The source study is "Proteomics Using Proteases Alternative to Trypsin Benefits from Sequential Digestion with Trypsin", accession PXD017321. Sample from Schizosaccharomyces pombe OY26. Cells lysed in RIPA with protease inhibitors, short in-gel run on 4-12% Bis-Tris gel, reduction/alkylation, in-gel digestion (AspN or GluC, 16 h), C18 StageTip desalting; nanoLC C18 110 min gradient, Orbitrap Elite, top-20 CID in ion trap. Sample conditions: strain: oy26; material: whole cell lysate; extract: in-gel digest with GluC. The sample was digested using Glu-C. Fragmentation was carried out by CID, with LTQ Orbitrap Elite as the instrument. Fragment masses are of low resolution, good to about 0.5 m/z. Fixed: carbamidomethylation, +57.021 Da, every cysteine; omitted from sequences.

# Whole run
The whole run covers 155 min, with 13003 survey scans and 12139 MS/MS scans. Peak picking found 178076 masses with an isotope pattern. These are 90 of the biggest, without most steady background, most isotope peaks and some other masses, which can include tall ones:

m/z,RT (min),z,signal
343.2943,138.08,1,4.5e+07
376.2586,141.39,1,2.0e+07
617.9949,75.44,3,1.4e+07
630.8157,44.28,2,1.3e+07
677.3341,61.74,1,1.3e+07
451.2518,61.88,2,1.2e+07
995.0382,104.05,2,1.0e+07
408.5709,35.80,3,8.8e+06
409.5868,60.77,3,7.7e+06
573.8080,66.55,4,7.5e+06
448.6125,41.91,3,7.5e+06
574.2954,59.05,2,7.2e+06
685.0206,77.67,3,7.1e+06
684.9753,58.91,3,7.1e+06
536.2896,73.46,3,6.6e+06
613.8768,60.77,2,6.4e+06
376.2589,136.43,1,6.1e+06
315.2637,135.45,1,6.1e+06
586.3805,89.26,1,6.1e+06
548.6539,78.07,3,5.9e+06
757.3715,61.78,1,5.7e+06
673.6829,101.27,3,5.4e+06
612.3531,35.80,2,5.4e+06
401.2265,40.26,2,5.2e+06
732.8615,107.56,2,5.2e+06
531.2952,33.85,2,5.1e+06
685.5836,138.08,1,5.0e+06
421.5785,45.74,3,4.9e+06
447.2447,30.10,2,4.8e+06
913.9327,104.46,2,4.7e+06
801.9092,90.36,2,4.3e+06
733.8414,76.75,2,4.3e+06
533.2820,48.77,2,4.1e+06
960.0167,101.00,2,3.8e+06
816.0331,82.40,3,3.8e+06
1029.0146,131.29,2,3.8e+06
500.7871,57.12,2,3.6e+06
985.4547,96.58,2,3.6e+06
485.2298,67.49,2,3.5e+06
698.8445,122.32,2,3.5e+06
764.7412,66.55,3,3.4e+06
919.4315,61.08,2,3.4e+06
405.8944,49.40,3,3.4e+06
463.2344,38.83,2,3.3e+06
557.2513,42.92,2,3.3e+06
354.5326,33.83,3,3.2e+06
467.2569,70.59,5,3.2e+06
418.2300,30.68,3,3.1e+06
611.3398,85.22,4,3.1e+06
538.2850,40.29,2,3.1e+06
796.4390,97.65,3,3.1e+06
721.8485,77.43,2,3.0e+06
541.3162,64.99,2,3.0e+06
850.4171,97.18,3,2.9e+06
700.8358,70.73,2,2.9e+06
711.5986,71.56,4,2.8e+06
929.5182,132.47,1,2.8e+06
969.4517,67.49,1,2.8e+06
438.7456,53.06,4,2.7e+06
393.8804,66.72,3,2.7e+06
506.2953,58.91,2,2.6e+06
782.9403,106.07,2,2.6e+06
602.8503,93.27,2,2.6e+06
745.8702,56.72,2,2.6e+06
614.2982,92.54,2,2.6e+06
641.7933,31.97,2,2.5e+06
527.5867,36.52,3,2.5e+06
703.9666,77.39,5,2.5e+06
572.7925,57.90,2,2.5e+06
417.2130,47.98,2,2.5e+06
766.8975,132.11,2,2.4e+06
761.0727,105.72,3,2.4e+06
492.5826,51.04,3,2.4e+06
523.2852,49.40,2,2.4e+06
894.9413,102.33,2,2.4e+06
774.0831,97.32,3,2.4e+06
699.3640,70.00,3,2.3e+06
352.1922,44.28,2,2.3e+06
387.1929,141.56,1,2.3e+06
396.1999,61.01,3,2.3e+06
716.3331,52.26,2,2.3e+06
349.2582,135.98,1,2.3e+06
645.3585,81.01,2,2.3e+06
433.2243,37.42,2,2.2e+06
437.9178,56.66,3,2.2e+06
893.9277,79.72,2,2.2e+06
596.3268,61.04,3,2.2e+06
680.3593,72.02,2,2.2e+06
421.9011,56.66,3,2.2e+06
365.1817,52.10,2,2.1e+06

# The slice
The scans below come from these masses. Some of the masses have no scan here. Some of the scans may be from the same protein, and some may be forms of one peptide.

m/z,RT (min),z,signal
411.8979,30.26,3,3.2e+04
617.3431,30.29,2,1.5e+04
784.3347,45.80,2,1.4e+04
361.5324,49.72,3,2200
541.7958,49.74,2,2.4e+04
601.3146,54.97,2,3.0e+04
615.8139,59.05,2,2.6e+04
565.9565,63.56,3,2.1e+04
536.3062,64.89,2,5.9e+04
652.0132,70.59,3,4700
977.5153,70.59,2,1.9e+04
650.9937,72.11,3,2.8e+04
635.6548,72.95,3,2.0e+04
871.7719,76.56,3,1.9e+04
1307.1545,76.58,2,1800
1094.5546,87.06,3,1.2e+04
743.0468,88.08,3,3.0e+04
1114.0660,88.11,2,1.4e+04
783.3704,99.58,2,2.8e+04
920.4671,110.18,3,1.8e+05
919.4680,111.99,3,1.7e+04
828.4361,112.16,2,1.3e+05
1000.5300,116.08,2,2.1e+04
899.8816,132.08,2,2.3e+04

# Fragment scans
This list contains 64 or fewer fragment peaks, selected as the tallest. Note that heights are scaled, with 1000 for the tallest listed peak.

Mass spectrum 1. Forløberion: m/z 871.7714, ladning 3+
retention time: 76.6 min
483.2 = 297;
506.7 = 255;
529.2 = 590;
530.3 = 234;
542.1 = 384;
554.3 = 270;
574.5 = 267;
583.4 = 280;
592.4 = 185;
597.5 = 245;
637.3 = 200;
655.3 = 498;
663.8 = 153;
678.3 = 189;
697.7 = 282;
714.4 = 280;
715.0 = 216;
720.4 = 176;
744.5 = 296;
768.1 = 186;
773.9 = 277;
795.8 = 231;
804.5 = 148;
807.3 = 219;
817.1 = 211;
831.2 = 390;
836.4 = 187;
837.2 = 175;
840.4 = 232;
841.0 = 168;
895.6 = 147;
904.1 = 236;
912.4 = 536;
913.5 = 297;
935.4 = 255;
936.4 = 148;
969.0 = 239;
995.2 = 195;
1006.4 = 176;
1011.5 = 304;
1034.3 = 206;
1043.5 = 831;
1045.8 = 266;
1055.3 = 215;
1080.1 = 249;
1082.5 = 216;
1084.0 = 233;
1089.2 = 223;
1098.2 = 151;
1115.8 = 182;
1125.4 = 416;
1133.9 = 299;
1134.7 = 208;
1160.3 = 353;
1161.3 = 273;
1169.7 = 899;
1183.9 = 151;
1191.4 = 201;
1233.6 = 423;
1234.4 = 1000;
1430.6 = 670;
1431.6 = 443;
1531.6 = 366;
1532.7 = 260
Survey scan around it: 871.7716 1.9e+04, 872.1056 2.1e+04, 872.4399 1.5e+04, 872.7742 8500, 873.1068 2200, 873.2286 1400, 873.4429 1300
Fragment annotation: y(7) 678.3 | y(8) +E 807.3 | y(10) +GA 935.4 | y(11) +A 1006.4 | y(14) +GGA 1191.4 | y(17) +PAA 1430.6 | y(18) +T 1531.6 | b(5) 529.2 | b(10) 912.4 | b(11) +V 1011.5 | b(12) +A 1082.5 | b(12)^2 542.1 | b(13)^2 +T 592.4 | b(19)^2 804.5 | b(20)^2 +A 840.4 | b(22)^2 +GA 904.1 | b(26)^2 1098.2 | b(29)^2 +AAE 1233.6 | b(5)+i 530.3 | b(10)+i 913.5 | y(10)+i 936.4 | y(17)+i 1431.6 | y(18)+i 1532.7
Rank 1: KLSTVPSAGAVATPAAGGAAGAEATSAAEE
ID confidence: firm, 99%

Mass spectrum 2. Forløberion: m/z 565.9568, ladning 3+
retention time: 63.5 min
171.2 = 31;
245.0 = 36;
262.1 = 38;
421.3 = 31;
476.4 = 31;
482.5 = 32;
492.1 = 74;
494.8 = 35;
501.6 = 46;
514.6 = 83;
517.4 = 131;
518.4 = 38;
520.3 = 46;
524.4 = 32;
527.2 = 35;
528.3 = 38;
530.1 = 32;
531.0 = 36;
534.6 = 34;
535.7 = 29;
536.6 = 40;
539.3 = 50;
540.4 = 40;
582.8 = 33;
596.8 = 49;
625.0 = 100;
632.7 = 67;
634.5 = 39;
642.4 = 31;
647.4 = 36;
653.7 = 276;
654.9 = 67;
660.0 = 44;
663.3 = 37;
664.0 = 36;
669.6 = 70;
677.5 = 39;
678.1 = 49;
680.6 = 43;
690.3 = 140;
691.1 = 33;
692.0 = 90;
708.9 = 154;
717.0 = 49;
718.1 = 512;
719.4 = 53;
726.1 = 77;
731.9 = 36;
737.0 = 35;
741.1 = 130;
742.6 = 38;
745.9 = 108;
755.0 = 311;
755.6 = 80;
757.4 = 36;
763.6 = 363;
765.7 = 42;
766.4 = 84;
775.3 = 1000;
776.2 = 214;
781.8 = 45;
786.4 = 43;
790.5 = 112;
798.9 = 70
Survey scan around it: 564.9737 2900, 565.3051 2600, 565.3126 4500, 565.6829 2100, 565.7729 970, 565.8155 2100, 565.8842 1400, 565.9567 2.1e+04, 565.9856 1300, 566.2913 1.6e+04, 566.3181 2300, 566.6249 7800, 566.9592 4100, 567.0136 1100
Fragment annotation: y(2) +NE 262.1 | y(13)^2 763.6 | b(2) +VA 171.2 | b(12)^2 653.7 | b(13)^2 +E 718.1 | b(14)^2 +N 775.3 | b(14)^3 517.4 | b(13)-H2O^2 708.9
Rank 1: VAAEKLNSEHLLENE
ID confidence: firm, 98%

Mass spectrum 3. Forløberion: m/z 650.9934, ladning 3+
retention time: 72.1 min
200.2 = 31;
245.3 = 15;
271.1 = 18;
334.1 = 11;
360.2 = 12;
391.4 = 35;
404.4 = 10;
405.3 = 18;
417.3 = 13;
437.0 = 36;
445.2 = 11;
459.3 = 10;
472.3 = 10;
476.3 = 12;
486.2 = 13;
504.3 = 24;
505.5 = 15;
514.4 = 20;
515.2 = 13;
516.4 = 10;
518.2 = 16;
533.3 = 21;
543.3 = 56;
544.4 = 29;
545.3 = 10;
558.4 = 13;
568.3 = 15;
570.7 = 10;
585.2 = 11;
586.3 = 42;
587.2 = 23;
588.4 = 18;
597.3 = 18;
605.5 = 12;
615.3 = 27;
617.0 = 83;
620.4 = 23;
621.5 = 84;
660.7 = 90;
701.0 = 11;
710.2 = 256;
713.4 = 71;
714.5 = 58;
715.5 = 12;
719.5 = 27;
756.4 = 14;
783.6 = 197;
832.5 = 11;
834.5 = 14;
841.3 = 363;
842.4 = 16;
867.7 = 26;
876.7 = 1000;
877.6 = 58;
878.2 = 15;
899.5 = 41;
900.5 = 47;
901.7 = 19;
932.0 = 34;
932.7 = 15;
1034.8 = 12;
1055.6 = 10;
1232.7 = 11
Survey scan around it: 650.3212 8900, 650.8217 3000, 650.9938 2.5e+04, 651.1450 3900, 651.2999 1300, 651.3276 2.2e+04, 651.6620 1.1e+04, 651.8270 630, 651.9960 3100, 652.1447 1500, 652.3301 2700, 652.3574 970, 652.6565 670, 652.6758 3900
Fragment annotation: y(5) 620.4 | y(12)^2 660.7 | y(14)^2 +FV 783.6 | y(15)^2 +D 841.3 | y(16)^2 +A 876.7 | b(2) +AQ 200.2 | y(16)-H2O^2 867.7 | y(17)-H2O^3 621.5 | b(6)-NH3 615.3 | b(9)-H2O 899.5 | b(9)-NH3 900.5 | y(11)^2 or b(12)^2 617.0 | y(13)^2 or b(14)^2 710.2 | b(9)-NH3+i 901.7
Rank 1: AQADFVSPTSIDVSEKKE
ID confidence: firm, 99%

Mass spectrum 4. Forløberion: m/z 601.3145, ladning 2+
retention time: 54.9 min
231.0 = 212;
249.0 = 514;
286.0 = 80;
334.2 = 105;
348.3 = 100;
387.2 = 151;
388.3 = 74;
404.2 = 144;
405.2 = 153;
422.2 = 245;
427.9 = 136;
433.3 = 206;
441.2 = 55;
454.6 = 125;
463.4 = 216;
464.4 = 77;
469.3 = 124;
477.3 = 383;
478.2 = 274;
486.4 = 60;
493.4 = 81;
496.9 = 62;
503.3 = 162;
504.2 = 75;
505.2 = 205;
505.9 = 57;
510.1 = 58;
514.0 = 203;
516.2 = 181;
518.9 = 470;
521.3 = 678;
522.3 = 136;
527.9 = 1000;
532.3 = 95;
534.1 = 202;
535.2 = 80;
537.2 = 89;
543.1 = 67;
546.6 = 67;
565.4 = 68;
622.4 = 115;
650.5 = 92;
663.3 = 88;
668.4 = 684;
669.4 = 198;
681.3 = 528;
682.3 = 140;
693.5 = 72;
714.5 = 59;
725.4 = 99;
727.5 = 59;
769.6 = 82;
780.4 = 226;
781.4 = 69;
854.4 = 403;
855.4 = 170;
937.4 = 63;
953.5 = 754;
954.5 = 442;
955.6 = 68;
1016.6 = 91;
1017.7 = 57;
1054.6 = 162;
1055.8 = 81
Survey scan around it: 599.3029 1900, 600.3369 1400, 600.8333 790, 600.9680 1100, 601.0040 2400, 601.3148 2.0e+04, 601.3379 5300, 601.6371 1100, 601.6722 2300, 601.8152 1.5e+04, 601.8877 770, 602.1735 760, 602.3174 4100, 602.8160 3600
Fragment annotation: no ion series assigned
Rank 1: no confident match

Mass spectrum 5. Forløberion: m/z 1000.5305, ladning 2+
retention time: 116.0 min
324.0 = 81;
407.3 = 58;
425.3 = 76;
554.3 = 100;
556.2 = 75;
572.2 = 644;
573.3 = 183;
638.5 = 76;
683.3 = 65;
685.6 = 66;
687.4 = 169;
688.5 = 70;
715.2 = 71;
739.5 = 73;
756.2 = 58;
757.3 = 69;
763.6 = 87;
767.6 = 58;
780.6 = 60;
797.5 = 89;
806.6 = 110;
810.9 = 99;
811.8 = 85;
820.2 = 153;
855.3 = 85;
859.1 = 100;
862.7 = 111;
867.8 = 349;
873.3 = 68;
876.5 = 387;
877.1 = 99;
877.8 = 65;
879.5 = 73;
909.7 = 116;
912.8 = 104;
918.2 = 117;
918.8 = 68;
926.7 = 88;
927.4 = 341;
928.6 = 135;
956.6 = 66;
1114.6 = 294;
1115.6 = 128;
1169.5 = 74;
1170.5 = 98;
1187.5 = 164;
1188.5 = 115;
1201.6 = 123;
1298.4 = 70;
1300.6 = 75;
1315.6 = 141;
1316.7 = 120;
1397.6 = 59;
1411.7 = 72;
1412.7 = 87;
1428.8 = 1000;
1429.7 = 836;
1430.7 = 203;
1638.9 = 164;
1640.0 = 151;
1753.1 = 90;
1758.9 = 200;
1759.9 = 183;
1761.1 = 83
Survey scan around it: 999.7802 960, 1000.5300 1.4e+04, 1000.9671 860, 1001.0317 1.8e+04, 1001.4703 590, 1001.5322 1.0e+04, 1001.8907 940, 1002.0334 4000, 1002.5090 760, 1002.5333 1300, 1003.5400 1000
Fragment annotation: y(5) 572.2 | y(6) +L 685.6 | y(16) 1758.9 | b(6) 683.3 | b(7) +N 797.5 | b(10) +MSV 1114.6 | b(11) +S 1201.6 | b(12) +N 1315.6 | b(13) +L 1428.8 | b(14)^2 +P 763.6 | b(15) +L 1638.9 | b(15)^2 820.2 | b(16)^2 +L 876.5 | y(5)-H2O 554.3 | y(12)-NH3 1300.6 | b(13)-NH3 1411.7 | y(5)+i 573.3 | b(10)+i 1115.6 | b(12)+i 1316.7 | b(13)+i 1429.7 | b(15)+i 1640.0 | y(16)+i 1759.9
Rank 1: KIPTGWNMSVSNLPLLTE
ID confidence: firm, 99%

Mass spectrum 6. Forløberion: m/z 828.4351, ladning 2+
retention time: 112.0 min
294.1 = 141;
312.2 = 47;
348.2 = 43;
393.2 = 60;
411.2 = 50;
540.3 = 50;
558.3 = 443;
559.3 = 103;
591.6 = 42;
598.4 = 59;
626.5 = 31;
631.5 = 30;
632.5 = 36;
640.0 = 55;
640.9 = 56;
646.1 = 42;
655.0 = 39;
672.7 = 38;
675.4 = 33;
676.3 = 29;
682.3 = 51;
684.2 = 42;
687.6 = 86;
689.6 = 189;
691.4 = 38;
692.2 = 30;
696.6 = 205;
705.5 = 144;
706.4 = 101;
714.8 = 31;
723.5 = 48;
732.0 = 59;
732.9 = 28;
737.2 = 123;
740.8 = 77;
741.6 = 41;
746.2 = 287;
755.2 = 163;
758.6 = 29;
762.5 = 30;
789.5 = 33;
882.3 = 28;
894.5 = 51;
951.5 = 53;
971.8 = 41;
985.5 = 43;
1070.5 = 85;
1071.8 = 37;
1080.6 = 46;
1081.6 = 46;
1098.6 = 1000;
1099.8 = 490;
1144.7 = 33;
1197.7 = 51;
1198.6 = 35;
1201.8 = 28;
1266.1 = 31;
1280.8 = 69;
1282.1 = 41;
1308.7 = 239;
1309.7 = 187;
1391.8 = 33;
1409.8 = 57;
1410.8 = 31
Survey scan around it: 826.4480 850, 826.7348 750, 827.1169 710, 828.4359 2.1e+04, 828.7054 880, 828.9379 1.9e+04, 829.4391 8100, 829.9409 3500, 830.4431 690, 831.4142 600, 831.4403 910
Fragment annotation: y(3) +TVE 348.2 | y(5) +PI 558.3 | y(6) +F 705.5 | y(7) +G 762.5 | b(6) 706.4 | b(8) +TS 894.5 | b(9) +G 951.5 | b(10) +F 1098.6 | b(12) +PI 1308.7 | b(13) +T 1409.8 | b(14)^2 +V 755.2 | y(5)-H2O 540.3 | b(7)-H2O 789.5 | b(10)-H2O 1080.6 | b(10)-NH3 1081.6 | b(13)-H2O 1391.8 | b(13)-H2O^2 696.6 | b(14)-H2O^2 746.2 | a(10) 1070.5 | a(12) 1280.8 | y(5)+i 559.3 | b(10)+i 1099.8 | b(12)+i 1309.7
Rank 1: LNLHLDTSGFPITVE
ID confidence: firm, 99%

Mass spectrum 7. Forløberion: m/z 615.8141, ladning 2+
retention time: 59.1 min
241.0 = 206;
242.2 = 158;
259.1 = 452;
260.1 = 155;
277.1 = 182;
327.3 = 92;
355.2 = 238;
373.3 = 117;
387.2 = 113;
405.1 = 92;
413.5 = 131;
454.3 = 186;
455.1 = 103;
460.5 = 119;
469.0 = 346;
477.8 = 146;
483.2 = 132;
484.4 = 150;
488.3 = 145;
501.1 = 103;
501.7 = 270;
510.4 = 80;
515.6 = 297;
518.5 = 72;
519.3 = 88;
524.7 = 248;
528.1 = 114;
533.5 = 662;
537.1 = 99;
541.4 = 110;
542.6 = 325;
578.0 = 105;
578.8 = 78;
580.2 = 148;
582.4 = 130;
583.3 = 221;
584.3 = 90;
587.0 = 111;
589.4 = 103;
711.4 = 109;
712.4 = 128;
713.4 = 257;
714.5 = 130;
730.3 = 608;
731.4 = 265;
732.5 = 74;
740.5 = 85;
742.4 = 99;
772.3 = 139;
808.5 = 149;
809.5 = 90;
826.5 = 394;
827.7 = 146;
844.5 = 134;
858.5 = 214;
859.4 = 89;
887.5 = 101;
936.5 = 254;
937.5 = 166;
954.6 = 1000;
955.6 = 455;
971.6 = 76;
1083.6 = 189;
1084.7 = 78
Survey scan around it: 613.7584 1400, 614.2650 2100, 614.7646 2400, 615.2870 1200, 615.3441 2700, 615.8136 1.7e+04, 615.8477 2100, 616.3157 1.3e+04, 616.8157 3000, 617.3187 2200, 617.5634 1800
Fragment annotation: y(2) +EE 277.1 | y(3) +Q 405.1 | y(6) +PDL 730.3 | y(7) +K 858.5 | y(8) +L 971.6 | b(3) +TGT 260.1 | b(4) +L 373.3 | b(7) +KPD 713.4 | b(8) +L 826.5 | b(9) +Q 954.6 | b(10) +E 1083.6 | b(10)^2 542.6 | y(2)-H2O 259.1 | y(3)-H2O 387.2 | b(4)-H2O 355.2 | b(5)-H2O 483.2 | b(5)-NH3 484.4 | b(8)-H2O 808.5 | b(9)-H2O 936.5 | b(7)+i 714.5 | y(6)+i 731.4 | b(8)+i 827.7 | y(7)+i 859.4 | b(9)+i 955.6 | b(10)+i 1084.7
Rank 1: TGTLKPDLQEE
ID confidence: firm, 99%

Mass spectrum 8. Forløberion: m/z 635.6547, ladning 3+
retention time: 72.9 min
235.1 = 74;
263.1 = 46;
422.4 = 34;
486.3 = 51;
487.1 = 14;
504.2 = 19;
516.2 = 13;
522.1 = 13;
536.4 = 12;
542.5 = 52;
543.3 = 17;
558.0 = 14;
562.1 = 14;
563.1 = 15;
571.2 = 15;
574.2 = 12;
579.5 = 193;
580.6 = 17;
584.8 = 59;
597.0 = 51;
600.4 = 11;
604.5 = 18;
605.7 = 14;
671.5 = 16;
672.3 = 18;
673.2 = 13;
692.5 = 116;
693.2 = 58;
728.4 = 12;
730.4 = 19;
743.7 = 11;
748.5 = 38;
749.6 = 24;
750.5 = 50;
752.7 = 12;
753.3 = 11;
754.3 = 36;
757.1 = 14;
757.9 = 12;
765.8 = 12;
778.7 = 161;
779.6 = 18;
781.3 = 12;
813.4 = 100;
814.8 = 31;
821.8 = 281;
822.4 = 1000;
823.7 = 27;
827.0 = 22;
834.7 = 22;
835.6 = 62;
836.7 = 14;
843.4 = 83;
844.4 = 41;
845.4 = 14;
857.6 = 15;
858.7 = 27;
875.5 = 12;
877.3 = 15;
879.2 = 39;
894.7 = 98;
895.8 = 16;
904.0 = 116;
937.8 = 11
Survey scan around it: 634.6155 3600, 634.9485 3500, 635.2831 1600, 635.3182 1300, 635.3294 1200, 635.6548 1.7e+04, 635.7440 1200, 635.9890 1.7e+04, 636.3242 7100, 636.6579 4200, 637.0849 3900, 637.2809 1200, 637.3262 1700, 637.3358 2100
Fragment annotation: y(7) 843.4 | y(7)^2 422.4 | y(8)^2 +K 486.3 | y(9)^2 +W 579.5 | y(11)^2 +LI 692.5 | y(13)^2 +GD 778.7 | y(14)^2 +S 821.8 | b(2) +VY 263.1 | b(7) 748.5 | y(15)-H2O^2 894.7 | a(2) 235.1 | y(14)-NH3^2 or y(14)-H2O^2 813.4 | y(7)+i 844.4
Rank 1: VYSGDLIWKPQGRQEE
ID confidence: firm, 99%

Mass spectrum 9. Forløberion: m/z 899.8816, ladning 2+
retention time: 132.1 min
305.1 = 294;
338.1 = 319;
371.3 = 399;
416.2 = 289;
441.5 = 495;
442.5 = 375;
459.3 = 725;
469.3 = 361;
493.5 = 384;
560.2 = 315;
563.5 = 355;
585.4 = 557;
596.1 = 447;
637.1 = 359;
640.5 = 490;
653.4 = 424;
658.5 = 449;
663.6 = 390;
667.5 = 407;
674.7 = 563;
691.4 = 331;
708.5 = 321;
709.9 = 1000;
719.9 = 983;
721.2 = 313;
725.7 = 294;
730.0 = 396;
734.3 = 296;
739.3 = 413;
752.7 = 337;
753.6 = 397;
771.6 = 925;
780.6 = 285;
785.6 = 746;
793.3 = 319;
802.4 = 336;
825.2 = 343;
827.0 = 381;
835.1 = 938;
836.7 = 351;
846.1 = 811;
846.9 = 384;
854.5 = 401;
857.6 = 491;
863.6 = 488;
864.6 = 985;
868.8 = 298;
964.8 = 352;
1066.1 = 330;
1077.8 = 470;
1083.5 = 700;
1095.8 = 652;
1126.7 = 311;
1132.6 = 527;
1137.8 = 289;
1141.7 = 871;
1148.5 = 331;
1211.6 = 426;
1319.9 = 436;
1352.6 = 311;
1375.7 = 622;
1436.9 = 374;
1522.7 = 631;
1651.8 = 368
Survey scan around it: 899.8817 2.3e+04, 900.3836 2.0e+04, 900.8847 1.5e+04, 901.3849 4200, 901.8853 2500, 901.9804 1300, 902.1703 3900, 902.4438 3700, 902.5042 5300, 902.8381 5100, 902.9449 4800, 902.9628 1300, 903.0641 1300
Fragment annotation: y(5) 658.5 | y(6) +L 771.6 | y(11) 1352.6 | b(6) 663.6 | b(10) 1141.7 | b(12) +SF 1375.7 | b(13) +F 1522.7 | b(14) +E 1651.8
Rank 1: MMALTDDSYLSFFEE
ID confidence: good, 90%

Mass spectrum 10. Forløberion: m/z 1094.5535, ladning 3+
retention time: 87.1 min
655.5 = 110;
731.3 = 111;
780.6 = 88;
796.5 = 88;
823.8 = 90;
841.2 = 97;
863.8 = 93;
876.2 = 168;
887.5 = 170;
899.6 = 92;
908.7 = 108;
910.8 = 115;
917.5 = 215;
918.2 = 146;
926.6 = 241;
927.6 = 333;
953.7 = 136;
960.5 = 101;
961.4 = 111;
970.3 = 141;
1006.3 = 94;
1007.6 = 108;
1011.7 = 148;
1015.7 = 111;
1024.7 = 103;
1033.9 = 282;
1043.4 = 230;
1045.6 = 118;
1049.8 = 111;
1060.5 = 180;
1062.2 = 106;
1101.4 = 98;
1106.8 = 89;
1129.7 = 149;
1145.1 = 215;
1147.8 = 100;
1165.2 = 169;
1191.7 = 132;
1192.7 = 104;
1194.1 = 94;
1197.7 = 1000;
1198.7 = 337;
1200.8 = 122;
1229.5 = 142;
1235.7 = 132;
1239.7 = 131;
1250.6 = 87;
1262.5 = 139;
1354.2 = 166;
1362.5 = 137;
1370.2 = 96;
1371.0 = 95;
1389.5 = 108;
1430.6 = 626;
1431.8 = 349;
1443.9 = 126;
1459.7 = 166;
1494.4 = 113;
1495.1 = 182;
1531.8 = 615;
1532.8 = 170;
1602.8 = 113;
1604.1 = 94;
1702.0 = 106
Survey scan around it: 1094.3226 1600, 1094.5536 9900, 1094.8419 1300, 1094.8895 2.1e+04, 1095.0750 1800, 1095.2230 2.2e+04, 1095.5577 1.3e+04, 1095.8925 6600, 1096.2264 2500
Relative to scan 1, this peptide measures about 668.35 Da heavier. Recurring here: that scan's y(11), y(14), y(17) and y(18). Moved by the same mass, divided by the ion's charge: scan 1's b(5) to 1197.7 (b(12) here), b(12)^2 to 876.2 (b(19)^2 here), b(13)^2 to 926.6 (b(20)^2 here).
Fragment annotation: y(11) 1006.3 | y(14) +GGA 1191.7 | y(15) +A 1262.5 | y(17) +PA 1430.6 | y(18) +T 1531.8 | y(19) +A 1602.8 | y(20) +V 1702.0 | b(12) 1197.7 | b(19)^2 876.2 | b(20)^2 +T 926.6 | b(35)-H2O^2 1494.4 | b(20)-H2O^2 or y(10)-H2O 917.5 | y(14)+i 1192.7 | b(12)+i 1198.7 | y(17)+i 1431.8 | y(18)+i 1532.8
Rank 1: LIAAGNEKLSTVPSAGAVATPAAGGAAGAEATSAAEE
ID confidence: good, 90%

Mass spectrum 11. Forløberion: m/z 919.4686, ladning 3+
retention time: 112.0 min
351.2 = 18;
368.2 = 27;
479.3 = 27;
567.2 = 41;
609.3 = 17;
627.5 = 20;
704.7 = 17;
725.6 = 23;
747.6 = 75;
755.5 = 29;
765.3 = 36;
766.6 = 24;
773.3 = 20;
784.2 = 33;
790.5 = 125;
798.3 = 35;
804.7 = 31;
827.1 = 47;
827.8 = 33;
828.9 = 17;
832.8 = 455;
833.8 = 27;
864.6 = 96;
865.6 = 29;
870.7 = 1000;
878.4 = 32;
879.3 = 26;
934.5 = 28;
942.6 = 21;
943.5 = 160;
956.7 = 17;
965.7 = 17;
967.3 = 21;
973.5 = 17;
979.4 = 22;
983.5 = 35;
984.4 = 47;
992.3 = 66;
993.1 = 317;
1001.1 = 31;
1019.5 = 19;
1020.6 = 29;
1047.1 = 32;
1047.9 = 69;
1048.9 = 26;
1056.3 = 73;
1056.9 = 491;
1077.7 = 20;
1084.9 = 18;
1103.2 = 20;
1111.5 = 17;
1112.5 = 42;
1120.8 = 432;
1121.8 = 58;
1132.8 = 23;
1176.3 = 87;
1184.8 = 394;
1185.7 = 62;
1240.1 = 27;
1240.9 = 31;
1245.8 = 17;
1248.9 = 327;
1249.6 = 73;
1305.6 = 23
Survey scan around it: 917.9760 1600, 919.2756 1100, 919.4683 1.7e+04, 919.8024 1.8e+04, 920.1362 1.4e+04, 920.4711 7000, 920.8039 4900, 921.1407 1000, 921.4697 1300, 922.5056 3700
Fragment annotation: y(6) 773.3 | b(9) 1019.5 | b(10) +L 1132.8 | b(11) +L 1245.8 | b(16)^2 943.5 | b(19)^2 +VQQ 1120.8 | b(20)^2 +Q 1184.8 | b(20)^3 790.5 | b(21)^2 +Q 1248.9 | b(21)^3 832.8 | b(22)^3 +L 870.7 | b(22)-H2O^3 864.6 | y(17)^2 or b(18)^2 1056.9
Rank 1: AEQKTSIFNLLFHPEEVQQQQLE
ID confidence: firm, 99%

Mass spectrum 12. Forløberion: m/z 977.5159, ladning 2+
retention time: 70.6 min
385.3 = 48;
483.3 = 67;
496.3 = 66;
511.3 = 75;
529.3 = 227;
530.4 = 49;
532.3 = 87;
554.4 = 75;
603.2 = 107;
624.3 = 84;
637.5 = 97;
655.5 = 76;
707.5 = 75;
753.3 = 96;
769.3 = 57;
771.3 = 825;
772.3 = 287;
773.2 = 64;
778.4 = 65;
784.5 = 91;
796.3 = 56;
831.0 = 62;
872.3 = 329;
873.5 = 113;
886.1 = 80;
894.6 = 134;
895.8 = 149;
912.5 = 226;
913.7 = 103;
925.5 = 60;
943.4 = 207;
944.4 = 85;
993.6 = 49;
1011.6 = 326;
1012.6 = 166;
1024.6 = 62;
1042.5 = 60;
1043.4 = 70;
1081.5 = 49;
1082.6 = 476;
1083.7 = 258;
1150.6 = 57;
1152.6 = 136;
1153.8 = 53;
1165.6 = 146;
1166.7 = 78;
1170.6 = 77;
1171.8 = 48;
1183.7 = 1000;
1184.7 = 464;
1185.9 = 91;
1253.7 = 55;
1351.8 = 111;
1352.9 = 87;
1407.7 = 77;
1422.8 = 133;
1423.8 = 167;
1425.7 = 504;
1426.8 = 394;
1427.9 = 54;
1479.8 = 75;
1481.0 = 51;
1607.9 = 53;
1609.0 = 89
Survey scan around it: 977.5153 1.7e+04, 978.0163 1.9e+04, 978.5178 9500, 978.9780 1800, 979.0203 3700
Against scan 1, the neutral mass is about 659.28 Da lighter. The peaks in common include that scan's b(5), b(10), b(11) and b(12). Shifted by that mass: scan 1's y(14) to 532.3 (y(7) here), y(17) to 771.3 (y(10) here), y(18) to 872.3 (y(11) here).
Fragment annotation: y(7) 532.3 | y(8) +A 603.2 | y(10) +PA 771.3 | y(11) +T 872.3 | y(12) +A 943.4 | y(13) +V 1042.5 | y(15) +GA 1170.6 | y(18) +PSA 1425.7 | b(5) 529.3 | b(8) +PSA 784.5 | b(10) +GA 912.5 | b(11) +V 1011.6 | b(12) +A 1082.6 | b(13) +T 1183.7 | b(15) +PA 1351.8 | b(16) +A 1422.8 | b(17) +G 1479.8 | b(19) +GA 1607.9 | y(10)-H2O 753.3 | y(12)-H2O 925.5 | y(13)-H2O 1024.6 | y(15)-H2O 1152.6 | y(18)-H2O 1407.7 | b(5)-H2O 511.3 | b(10)-H2O 894.6 | b(11)-H2O 993.6 | b(13)-H2O 1165.6 | b(5)+i 530.4 | y(10)+i 772.3 | y(11)+i 873.5 | b(10)+i 913.7 | y(12)+i 944.4 | b(11)+i 1012.6 | b(12)+i 1083.7 | y(15)-H2O+i 1153.8 | b(13)+i 1184.7 | b(15)+i 1352.9 | y(18)+i 1426.8 | b(17)+i 1481.0
Rank 1: KLSTVPSAGAVATPAAGGAAGAE
ID confidence: firm, 99%

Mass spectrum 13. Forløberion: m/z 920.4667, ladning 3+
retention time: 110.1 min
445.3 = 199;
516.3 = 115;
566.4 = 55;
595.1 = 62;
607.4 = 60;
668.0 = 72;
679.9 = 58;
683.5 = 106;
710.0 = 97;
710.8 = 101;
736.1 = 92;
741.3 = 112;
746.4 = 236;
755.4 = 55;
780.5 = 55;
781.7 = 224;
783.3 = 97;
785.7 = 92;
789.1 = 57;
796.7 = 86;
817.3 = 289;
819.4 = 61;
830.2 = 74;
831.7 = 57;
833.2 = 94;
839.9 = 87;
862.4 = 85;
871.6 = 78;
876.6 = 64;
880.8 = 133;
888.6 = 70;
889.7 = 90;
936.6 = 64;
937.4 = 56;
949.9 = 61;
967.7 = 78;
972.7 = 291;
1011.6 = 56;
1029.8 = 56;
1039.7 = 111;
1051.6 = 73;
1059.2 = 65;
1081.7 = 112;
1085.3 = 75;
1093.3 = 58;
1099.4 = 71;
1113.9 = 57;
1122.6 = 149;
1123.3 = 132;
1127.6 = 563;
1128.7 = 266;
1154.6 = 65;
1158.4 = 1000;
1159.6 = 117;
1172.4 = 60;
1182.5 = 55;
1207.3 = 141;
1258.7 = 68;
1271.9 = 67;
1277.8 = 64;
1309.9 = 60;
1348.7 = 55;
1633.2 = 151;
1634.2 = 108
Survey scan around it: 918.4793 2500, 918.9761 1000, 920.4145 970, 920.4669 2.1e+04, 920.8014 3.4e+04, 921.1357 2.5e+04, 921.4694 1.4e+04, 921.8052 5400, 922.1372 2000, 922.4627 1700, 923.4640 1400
Fragment annotation: y(4) 445.3 | y(5) +A 516.3 | y(12) 1127.6 | b(11) 967.7 | b(17)^2 710.8 | b(18)^2 +A 746.4 | b(19)^2 +A 781.7 | b(20) +A 1633.2 | b(23)^2 +PAA 936.6 | b(25)^2 +AD 1029.8 | b(27)^2 +GE 1122.6 | b(28)^2 +A 1158.4 | b(6)-NH3 607.4 | b(27)-H2O^2 1113.9 | a(7) 683.5 | a(15) 1277.8 | y(8) or b(20)^2 817.3 | y(12)+i 1128.7 | b(20)+i 1634.2
Rank 1: LLLNIGSGAGAAPVAGGAAAPAAADGEAPAEE
ID confidence: tentative, 60%

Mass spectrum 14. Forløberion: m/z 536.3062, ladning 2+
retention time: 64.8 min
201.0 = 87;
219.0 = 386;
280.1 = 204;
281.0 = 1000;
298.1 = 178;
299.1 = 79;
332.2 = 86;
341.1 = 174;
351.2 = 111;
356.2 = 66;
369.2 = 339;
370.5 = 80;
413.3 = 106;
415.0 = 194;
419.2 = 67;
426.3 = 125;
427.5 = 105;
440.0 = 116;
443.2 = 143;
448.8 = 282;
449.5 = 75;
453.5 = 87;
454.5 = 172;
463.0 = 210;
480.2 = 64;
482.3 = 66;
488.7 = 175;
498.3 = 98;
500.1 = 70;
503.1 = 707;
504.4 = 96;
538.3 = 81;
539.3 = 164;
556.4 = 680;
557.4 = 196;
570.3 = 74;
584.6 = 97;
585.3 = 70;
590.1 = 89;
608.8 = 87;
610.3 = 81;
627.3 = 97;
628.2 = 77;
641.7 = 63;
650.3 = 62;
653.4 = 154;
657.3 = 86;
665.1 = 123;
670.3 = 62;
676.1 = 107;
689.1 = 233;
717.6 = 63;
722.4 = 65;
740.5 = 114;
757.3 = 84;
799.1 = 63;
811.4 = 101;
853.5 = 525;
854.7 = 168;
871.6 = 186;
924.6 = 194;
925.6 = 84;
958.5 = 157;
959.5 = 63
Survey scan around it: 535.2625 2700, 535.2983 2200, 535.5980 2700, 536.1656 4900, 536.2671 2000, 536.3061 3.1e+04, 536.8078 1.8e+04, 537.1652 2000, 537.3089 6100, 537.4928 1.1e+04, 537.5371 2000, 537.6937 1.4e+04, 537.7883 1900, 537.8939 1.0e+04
Fragment annotation: y(2) +AE 219.0 | y(3) +I 332.2 | y(4) +S 419.2 | y(8) 871.6 | y(9) +S 958.5 | b(4) 443.2 | b(5) +L 556.4 | b(6) +P 653.4 | b(7) +S 740.5 | b(8) +I 853.5 | b(9) +A 924.6 | y(5)-H2O 498.3 | b(4)-NH3 426.3 | b(5)-H2O 538.3 | b(5)-NH3 539.3 | b(7)-H2O 722.4 | b(2) or y(2)-H2O 201.0 | b(5)+i 557.4 | b(8)+i 854.7 | b(9)+i 925.6 | y(9)+i 959.5
Rank 1: ISKNLPSIAE
ID confidence: firm, 99%

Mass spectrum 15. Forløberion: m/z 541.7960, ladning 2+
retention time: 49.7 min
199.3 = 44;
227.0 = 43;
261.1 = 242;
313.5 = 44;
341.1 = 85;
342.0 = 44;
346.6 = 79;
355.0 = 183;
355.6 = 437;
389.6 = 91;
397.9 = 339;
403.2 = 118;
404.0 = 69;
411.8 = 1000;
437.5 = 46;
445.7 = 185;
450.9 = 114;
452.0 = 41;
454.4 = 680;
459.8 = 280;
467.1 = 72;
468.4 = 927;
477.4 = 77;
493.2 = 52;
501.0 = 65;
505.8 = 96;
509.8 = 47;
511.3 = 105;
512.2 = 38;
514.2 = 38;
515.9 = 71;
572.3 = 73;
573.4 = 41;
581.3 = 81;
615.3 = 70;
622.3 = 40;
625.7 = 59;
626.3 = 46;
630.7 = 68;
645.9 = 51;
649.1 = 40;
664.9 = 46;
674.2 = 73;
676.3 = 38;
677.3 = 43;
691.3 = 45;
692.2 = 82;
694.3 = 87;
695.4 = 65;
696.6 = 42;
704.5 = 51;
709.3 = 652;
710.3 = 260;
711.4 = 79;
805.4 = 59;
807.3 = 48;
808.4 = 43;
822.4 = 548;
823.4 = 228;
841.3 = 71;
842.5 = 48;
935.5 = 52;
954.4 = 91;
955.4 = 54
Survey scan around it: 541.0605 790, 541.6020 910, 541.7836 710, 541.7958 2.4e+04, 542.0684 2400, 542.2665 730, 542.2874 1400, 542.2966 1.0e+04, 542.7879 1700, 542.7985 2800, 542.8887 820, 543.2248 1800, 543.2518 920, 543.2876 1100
Fragment annotation: y(2) +LE 261.1 | y(4) +HL 511.3 | y(7) +NSE 841.3 | y(8) +L 954.4 | b(5) 572.3 | b(6) +H 709.3 | b(7) +L 822.4 | b(7)^2 411.8 | b(8) +L 935.5 | b(8)^2 468.4 | y(4)-H2O 493.2 | y(5)-H2O 622.3 | b(6)-H2O 691.3 | b(6)-NH3 692.2 | b(7)-NH3 805.4 | b(6)^2 or y(6)-H2O^2 355.6 | y(4)+i 512.2 | b(6)+i 710.3 | y(8)+i 955.4
Rank 1: KLNSEHLLE
ID confidence: firm, 99%

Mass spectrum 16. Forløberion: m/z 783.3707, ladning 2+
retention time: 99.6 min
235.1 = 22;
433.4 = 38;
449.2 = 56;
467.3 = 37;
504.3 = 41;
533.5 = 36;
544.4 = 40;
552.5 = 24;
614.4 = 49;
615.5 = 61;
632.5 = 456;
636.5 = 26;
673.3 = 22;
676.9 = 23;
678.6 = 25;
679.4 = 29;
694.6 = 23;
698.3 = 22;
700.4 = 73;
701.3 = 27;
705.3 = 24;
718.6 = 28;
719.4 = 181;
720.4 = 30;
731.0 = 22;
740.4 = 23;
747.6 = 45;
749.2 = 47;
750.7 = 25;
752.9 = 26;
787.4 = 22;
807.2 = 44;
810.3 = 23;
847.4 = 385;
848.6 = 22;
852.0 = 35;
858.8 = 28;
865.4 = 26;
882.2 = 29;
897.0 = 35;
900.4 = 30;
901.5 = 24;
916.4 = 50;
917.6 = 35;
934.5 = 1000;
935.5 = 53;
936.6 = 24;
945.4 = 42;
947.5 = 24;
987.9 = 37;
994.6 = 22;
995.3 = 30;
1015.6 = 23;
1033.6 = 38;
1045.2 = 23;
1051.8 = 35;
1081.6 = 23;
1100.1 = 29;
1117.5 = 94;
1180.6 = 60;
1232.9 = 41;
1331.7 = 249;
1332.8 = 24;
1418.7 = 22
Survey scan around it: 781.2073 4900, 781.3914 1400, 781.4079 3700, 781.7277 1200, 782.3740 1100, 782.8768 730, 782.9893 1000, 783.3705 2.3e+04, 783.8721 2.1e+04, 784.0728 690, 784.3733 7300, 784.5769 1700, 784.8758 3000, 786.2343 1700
Fragment annotation: y(2) +SE 235.1 | y(4) +DV 449.2 | y(8) 847.4 | y(9) +S 934.5 | y(10) +V 1033.6 | y(11) +F 1180.6 | b(6) 632.5 | b(7) +S 719.4 | b(11) 1117.5 | b(13) +DV 1331.7 | b(14) +S 1418.7 | y(9)-H2O 916.4 | y(10)-H2O 1015.6 | b(6)-H2O 614.4 | b(6)-NH3 615.5 | b(9)-NH3 900.4 | b(7)+i 720.4 | y(8)+i 848.6 | y(9)+i 935.5 | b(13)+i 1332.8
Rank 1: AQADFVSPTSIDVSE
ID confidence: firm, 99%

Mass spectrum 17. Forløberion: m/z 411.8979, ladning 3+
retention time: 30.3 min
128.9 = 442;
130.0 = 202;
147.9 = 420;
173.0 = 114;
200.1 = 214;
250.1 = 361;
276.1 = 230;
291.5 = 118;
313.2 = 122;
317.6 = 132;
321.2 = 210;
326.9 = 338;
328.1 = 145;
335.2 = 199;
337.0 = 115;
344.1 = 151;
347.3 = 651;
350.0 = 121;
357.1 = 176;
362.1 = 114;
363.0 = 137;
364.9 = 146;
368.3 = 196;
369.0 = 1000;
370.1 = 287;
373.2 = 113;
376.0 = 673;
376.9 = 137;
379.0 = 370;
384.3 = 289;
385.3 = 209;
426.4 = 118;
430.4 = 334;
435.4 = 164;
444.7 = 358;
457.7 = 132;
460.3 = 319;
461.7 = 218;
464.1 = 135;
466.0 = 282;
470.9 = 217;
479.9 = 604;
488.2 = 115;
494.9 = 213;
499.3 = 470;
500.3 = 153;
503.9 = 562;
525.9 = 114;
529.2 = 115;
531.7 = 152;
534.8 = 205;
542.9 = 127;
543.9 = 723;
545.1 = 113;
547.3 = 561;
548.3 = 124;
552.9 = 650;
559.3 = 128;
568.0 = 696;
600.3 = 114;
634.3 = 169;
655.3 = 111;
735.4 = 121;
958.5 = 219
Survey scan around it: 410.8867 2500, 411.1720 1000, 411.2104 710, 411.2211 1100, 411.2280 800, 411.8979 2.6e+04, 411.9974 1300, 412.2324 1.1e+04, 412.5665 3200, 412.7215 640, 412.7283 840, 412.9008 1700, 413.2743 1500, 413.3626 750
Fragment annotation: y(1) +E 147.9 | y(2) +K 276.1 | y(3) +A 347.3 | y(4) +L 460.3 | y(5) +S 547.3 | y(6) +S 634.3 | y(6)^2 317.6 | y(7) +T 735.4 | y(7)^2 368.3 | y(9)^2 +RD 503.9 | y(10)^2 +K 568.0 | b(3) +VKR 384.3 | b(4) +D 499.3 | b(4)^2 250.1 | b(5) +T 600.3 | b(6)^2 +S 344.1 | b(8)^2 +SL 444.7 | b(9) +A 958.5 | b(9)^2 479.9 | b(10)^2 +K 543.9 | b(6)-H2O^2 335.2 | b(8)-H2O^2 435.4 | b(9)-H2O^2 470.9 | b(10)-H2O^2 534.8 | a(2) 200.1 | b(4)+i 500.3 | y(5)+i 548.3
Rank 1: VKRDTSSLAKE
ID confidence: firm, 99%

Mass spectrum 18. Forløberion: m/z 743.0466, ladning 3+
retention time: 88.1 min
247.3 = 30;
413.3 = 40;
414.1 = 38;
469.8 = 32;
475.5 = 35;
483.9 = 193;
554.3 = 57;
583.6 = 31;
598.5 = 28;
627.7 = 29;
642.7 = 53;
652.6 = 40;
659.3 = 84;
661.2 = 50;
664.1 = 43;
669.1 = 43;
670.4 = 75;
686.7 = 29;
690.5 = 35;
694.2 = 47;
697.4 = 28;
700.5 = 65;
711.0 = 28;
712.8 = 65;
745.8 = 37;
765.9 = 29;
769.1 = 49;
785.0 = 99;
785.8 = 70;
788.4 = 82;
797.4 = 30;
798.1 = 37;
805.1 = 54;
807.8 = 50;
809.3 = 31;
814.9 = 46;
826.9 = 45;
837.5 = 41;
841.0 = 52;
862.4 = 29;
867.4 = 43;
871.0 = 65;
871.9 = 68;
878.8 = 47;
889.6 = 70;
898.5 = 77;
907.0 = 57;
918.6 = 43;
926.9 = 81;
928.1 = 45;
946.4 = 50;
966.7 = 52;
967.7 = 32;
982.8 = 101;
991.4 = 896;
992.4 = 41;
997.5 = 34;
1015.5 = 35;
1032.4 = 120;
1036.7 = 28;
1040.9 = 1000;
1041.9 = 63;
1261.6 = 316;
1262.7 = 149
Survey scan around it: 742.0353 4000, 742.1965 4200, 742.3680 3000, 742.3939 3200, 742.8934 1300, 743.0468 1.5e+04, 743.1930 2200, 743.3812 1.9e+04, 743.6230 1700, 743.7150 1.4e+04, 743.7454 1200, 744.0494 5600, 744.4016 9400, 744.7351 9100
Fragment annotation: y(2) +VE 247.3 | y(6) 659.3 | y(7) +E 788.4 | y(11) 1261.6 | b(5) 554.3 | b(9) 966.7 | b(9)^2 483.9 | b(14)^2 785.0 | b(17)^2 +PEG 926.9 | b(18)^2 +E 991.4 | b(19)^2 +V 1040.9 | b(18)-NH3^2 982.8 | b(19)-NH3^2 1032.4 | b(9)+i 967.7 | y(11)+i 1262.7
Rank 1: AQKLIAQNVPQFTEPEGEVE
ID confidence: firm, 99%

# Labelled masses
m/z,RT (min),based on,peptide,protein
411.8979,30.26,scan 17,VKRDTSSLAKE,tim50
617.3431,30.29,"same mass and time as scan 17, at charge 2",VKRDTSSLAKE,tim50
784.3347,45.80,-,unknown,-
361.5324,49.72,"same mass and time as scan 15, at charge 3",KLNSEHLLE,lcb2
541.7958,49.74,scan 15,KLNSEHLLE,lcb2
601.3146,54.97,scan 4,unknown,-
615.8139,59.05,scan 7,TGTLKPDLQEE,ubp12
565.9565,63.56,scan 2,VAAEKLNSEHLLENE,lcb2
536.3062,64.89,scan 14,ISKNLPSIAE,ubp12
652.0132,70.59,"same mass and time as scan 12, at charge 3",KLSTVPSAGAVATPAAGGAAGAE,rpp202
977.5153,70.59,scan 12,KLSTVPSAGAVATPAAGGAAGAE,rpp202
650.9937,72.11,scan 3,AQADFVSPTSIDVSEKKE,lcb2
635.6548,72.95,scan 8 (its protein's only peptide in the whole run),VYSGDLIWKPQGRQEE,rpc40 (rests on one peptide)
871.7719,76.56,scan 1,KLSTVPSAGAVATPAAGGAAGAEATSAAEE,rpp202
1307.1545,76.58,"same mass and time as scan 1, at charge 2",KLSTVPSAGAVATPAAGGAAGAEATSAAEE,rpp202
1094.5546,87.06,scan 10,LIAAGNEKLSTVPSAGAVATPAAGGAAGAEATSAAEE,rpp202
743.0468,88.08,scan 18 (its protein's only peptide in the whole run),AQKLIAQNVPQFTEPEGEVE,rlp24 (rests on one peptide)
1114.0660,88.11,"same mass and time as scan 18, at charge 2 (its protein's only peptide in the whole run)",AQKLIAQNVPQFTEPEGEVE,rlp24 (rests on one peptide)
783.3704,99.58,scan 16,AQADFVSPTSIDVSE,lcb2
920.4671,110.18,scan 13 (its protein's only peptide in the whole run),LLLNIGSGAGAAPVAGGAAAPAAADGEAPAEE (uncertain),"rpp101, if the peptide is right (rests on one peptide)"
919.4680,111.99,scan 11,AEQKTSIFNLLFHPEEVQQQQLE,tim50
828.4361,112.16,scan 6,LNLHLDTSGFPITVE,SPAC27D7.09c
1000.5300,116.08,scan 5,KIPTGWNMSVSNLPLLTE,ubp12
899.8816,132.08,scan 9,MMALTDDSYLSFFEE,SPAC27D7.09c (or a close relative)

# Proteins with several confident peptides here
- Scans 1, 10 and 12: 3 peptides of Large ribosomal subunit protein P2B (rpp202, P17478). These scans cover residues 54-90 of its 110 residues.
- Scans 2, 3, 15 and 16: 4 peptides of Serine palmitoyltransferase 2 (lcb2, Q09925). These scans cover residues 2-19 and 46-60 of its 603 residues.
- Scans 5, 7 and 14: 3 peptides of Probable ubiquitin carboxyl-terminal hydrolase 12 (ubp12, O60079). These scans cover residues 46-55, 112-122 and 700-717 of its 979 residues.
- Scans 6 and 9: 2 peptides of Uncharacterized but2-like protein C27D7.09c (SPAC27D7.09c, O42663). These scans cover residues 282-296 and 358-372 of its 383 residues. 1 of the peptides could also come from a close relative.
- Scans 11 and 17: 2 peptides of Mitochondrial import inner membrane translocase subunit tim50 (tim50, O13636). These scans cover residues 51-61 and 415-437 of its 452 residues.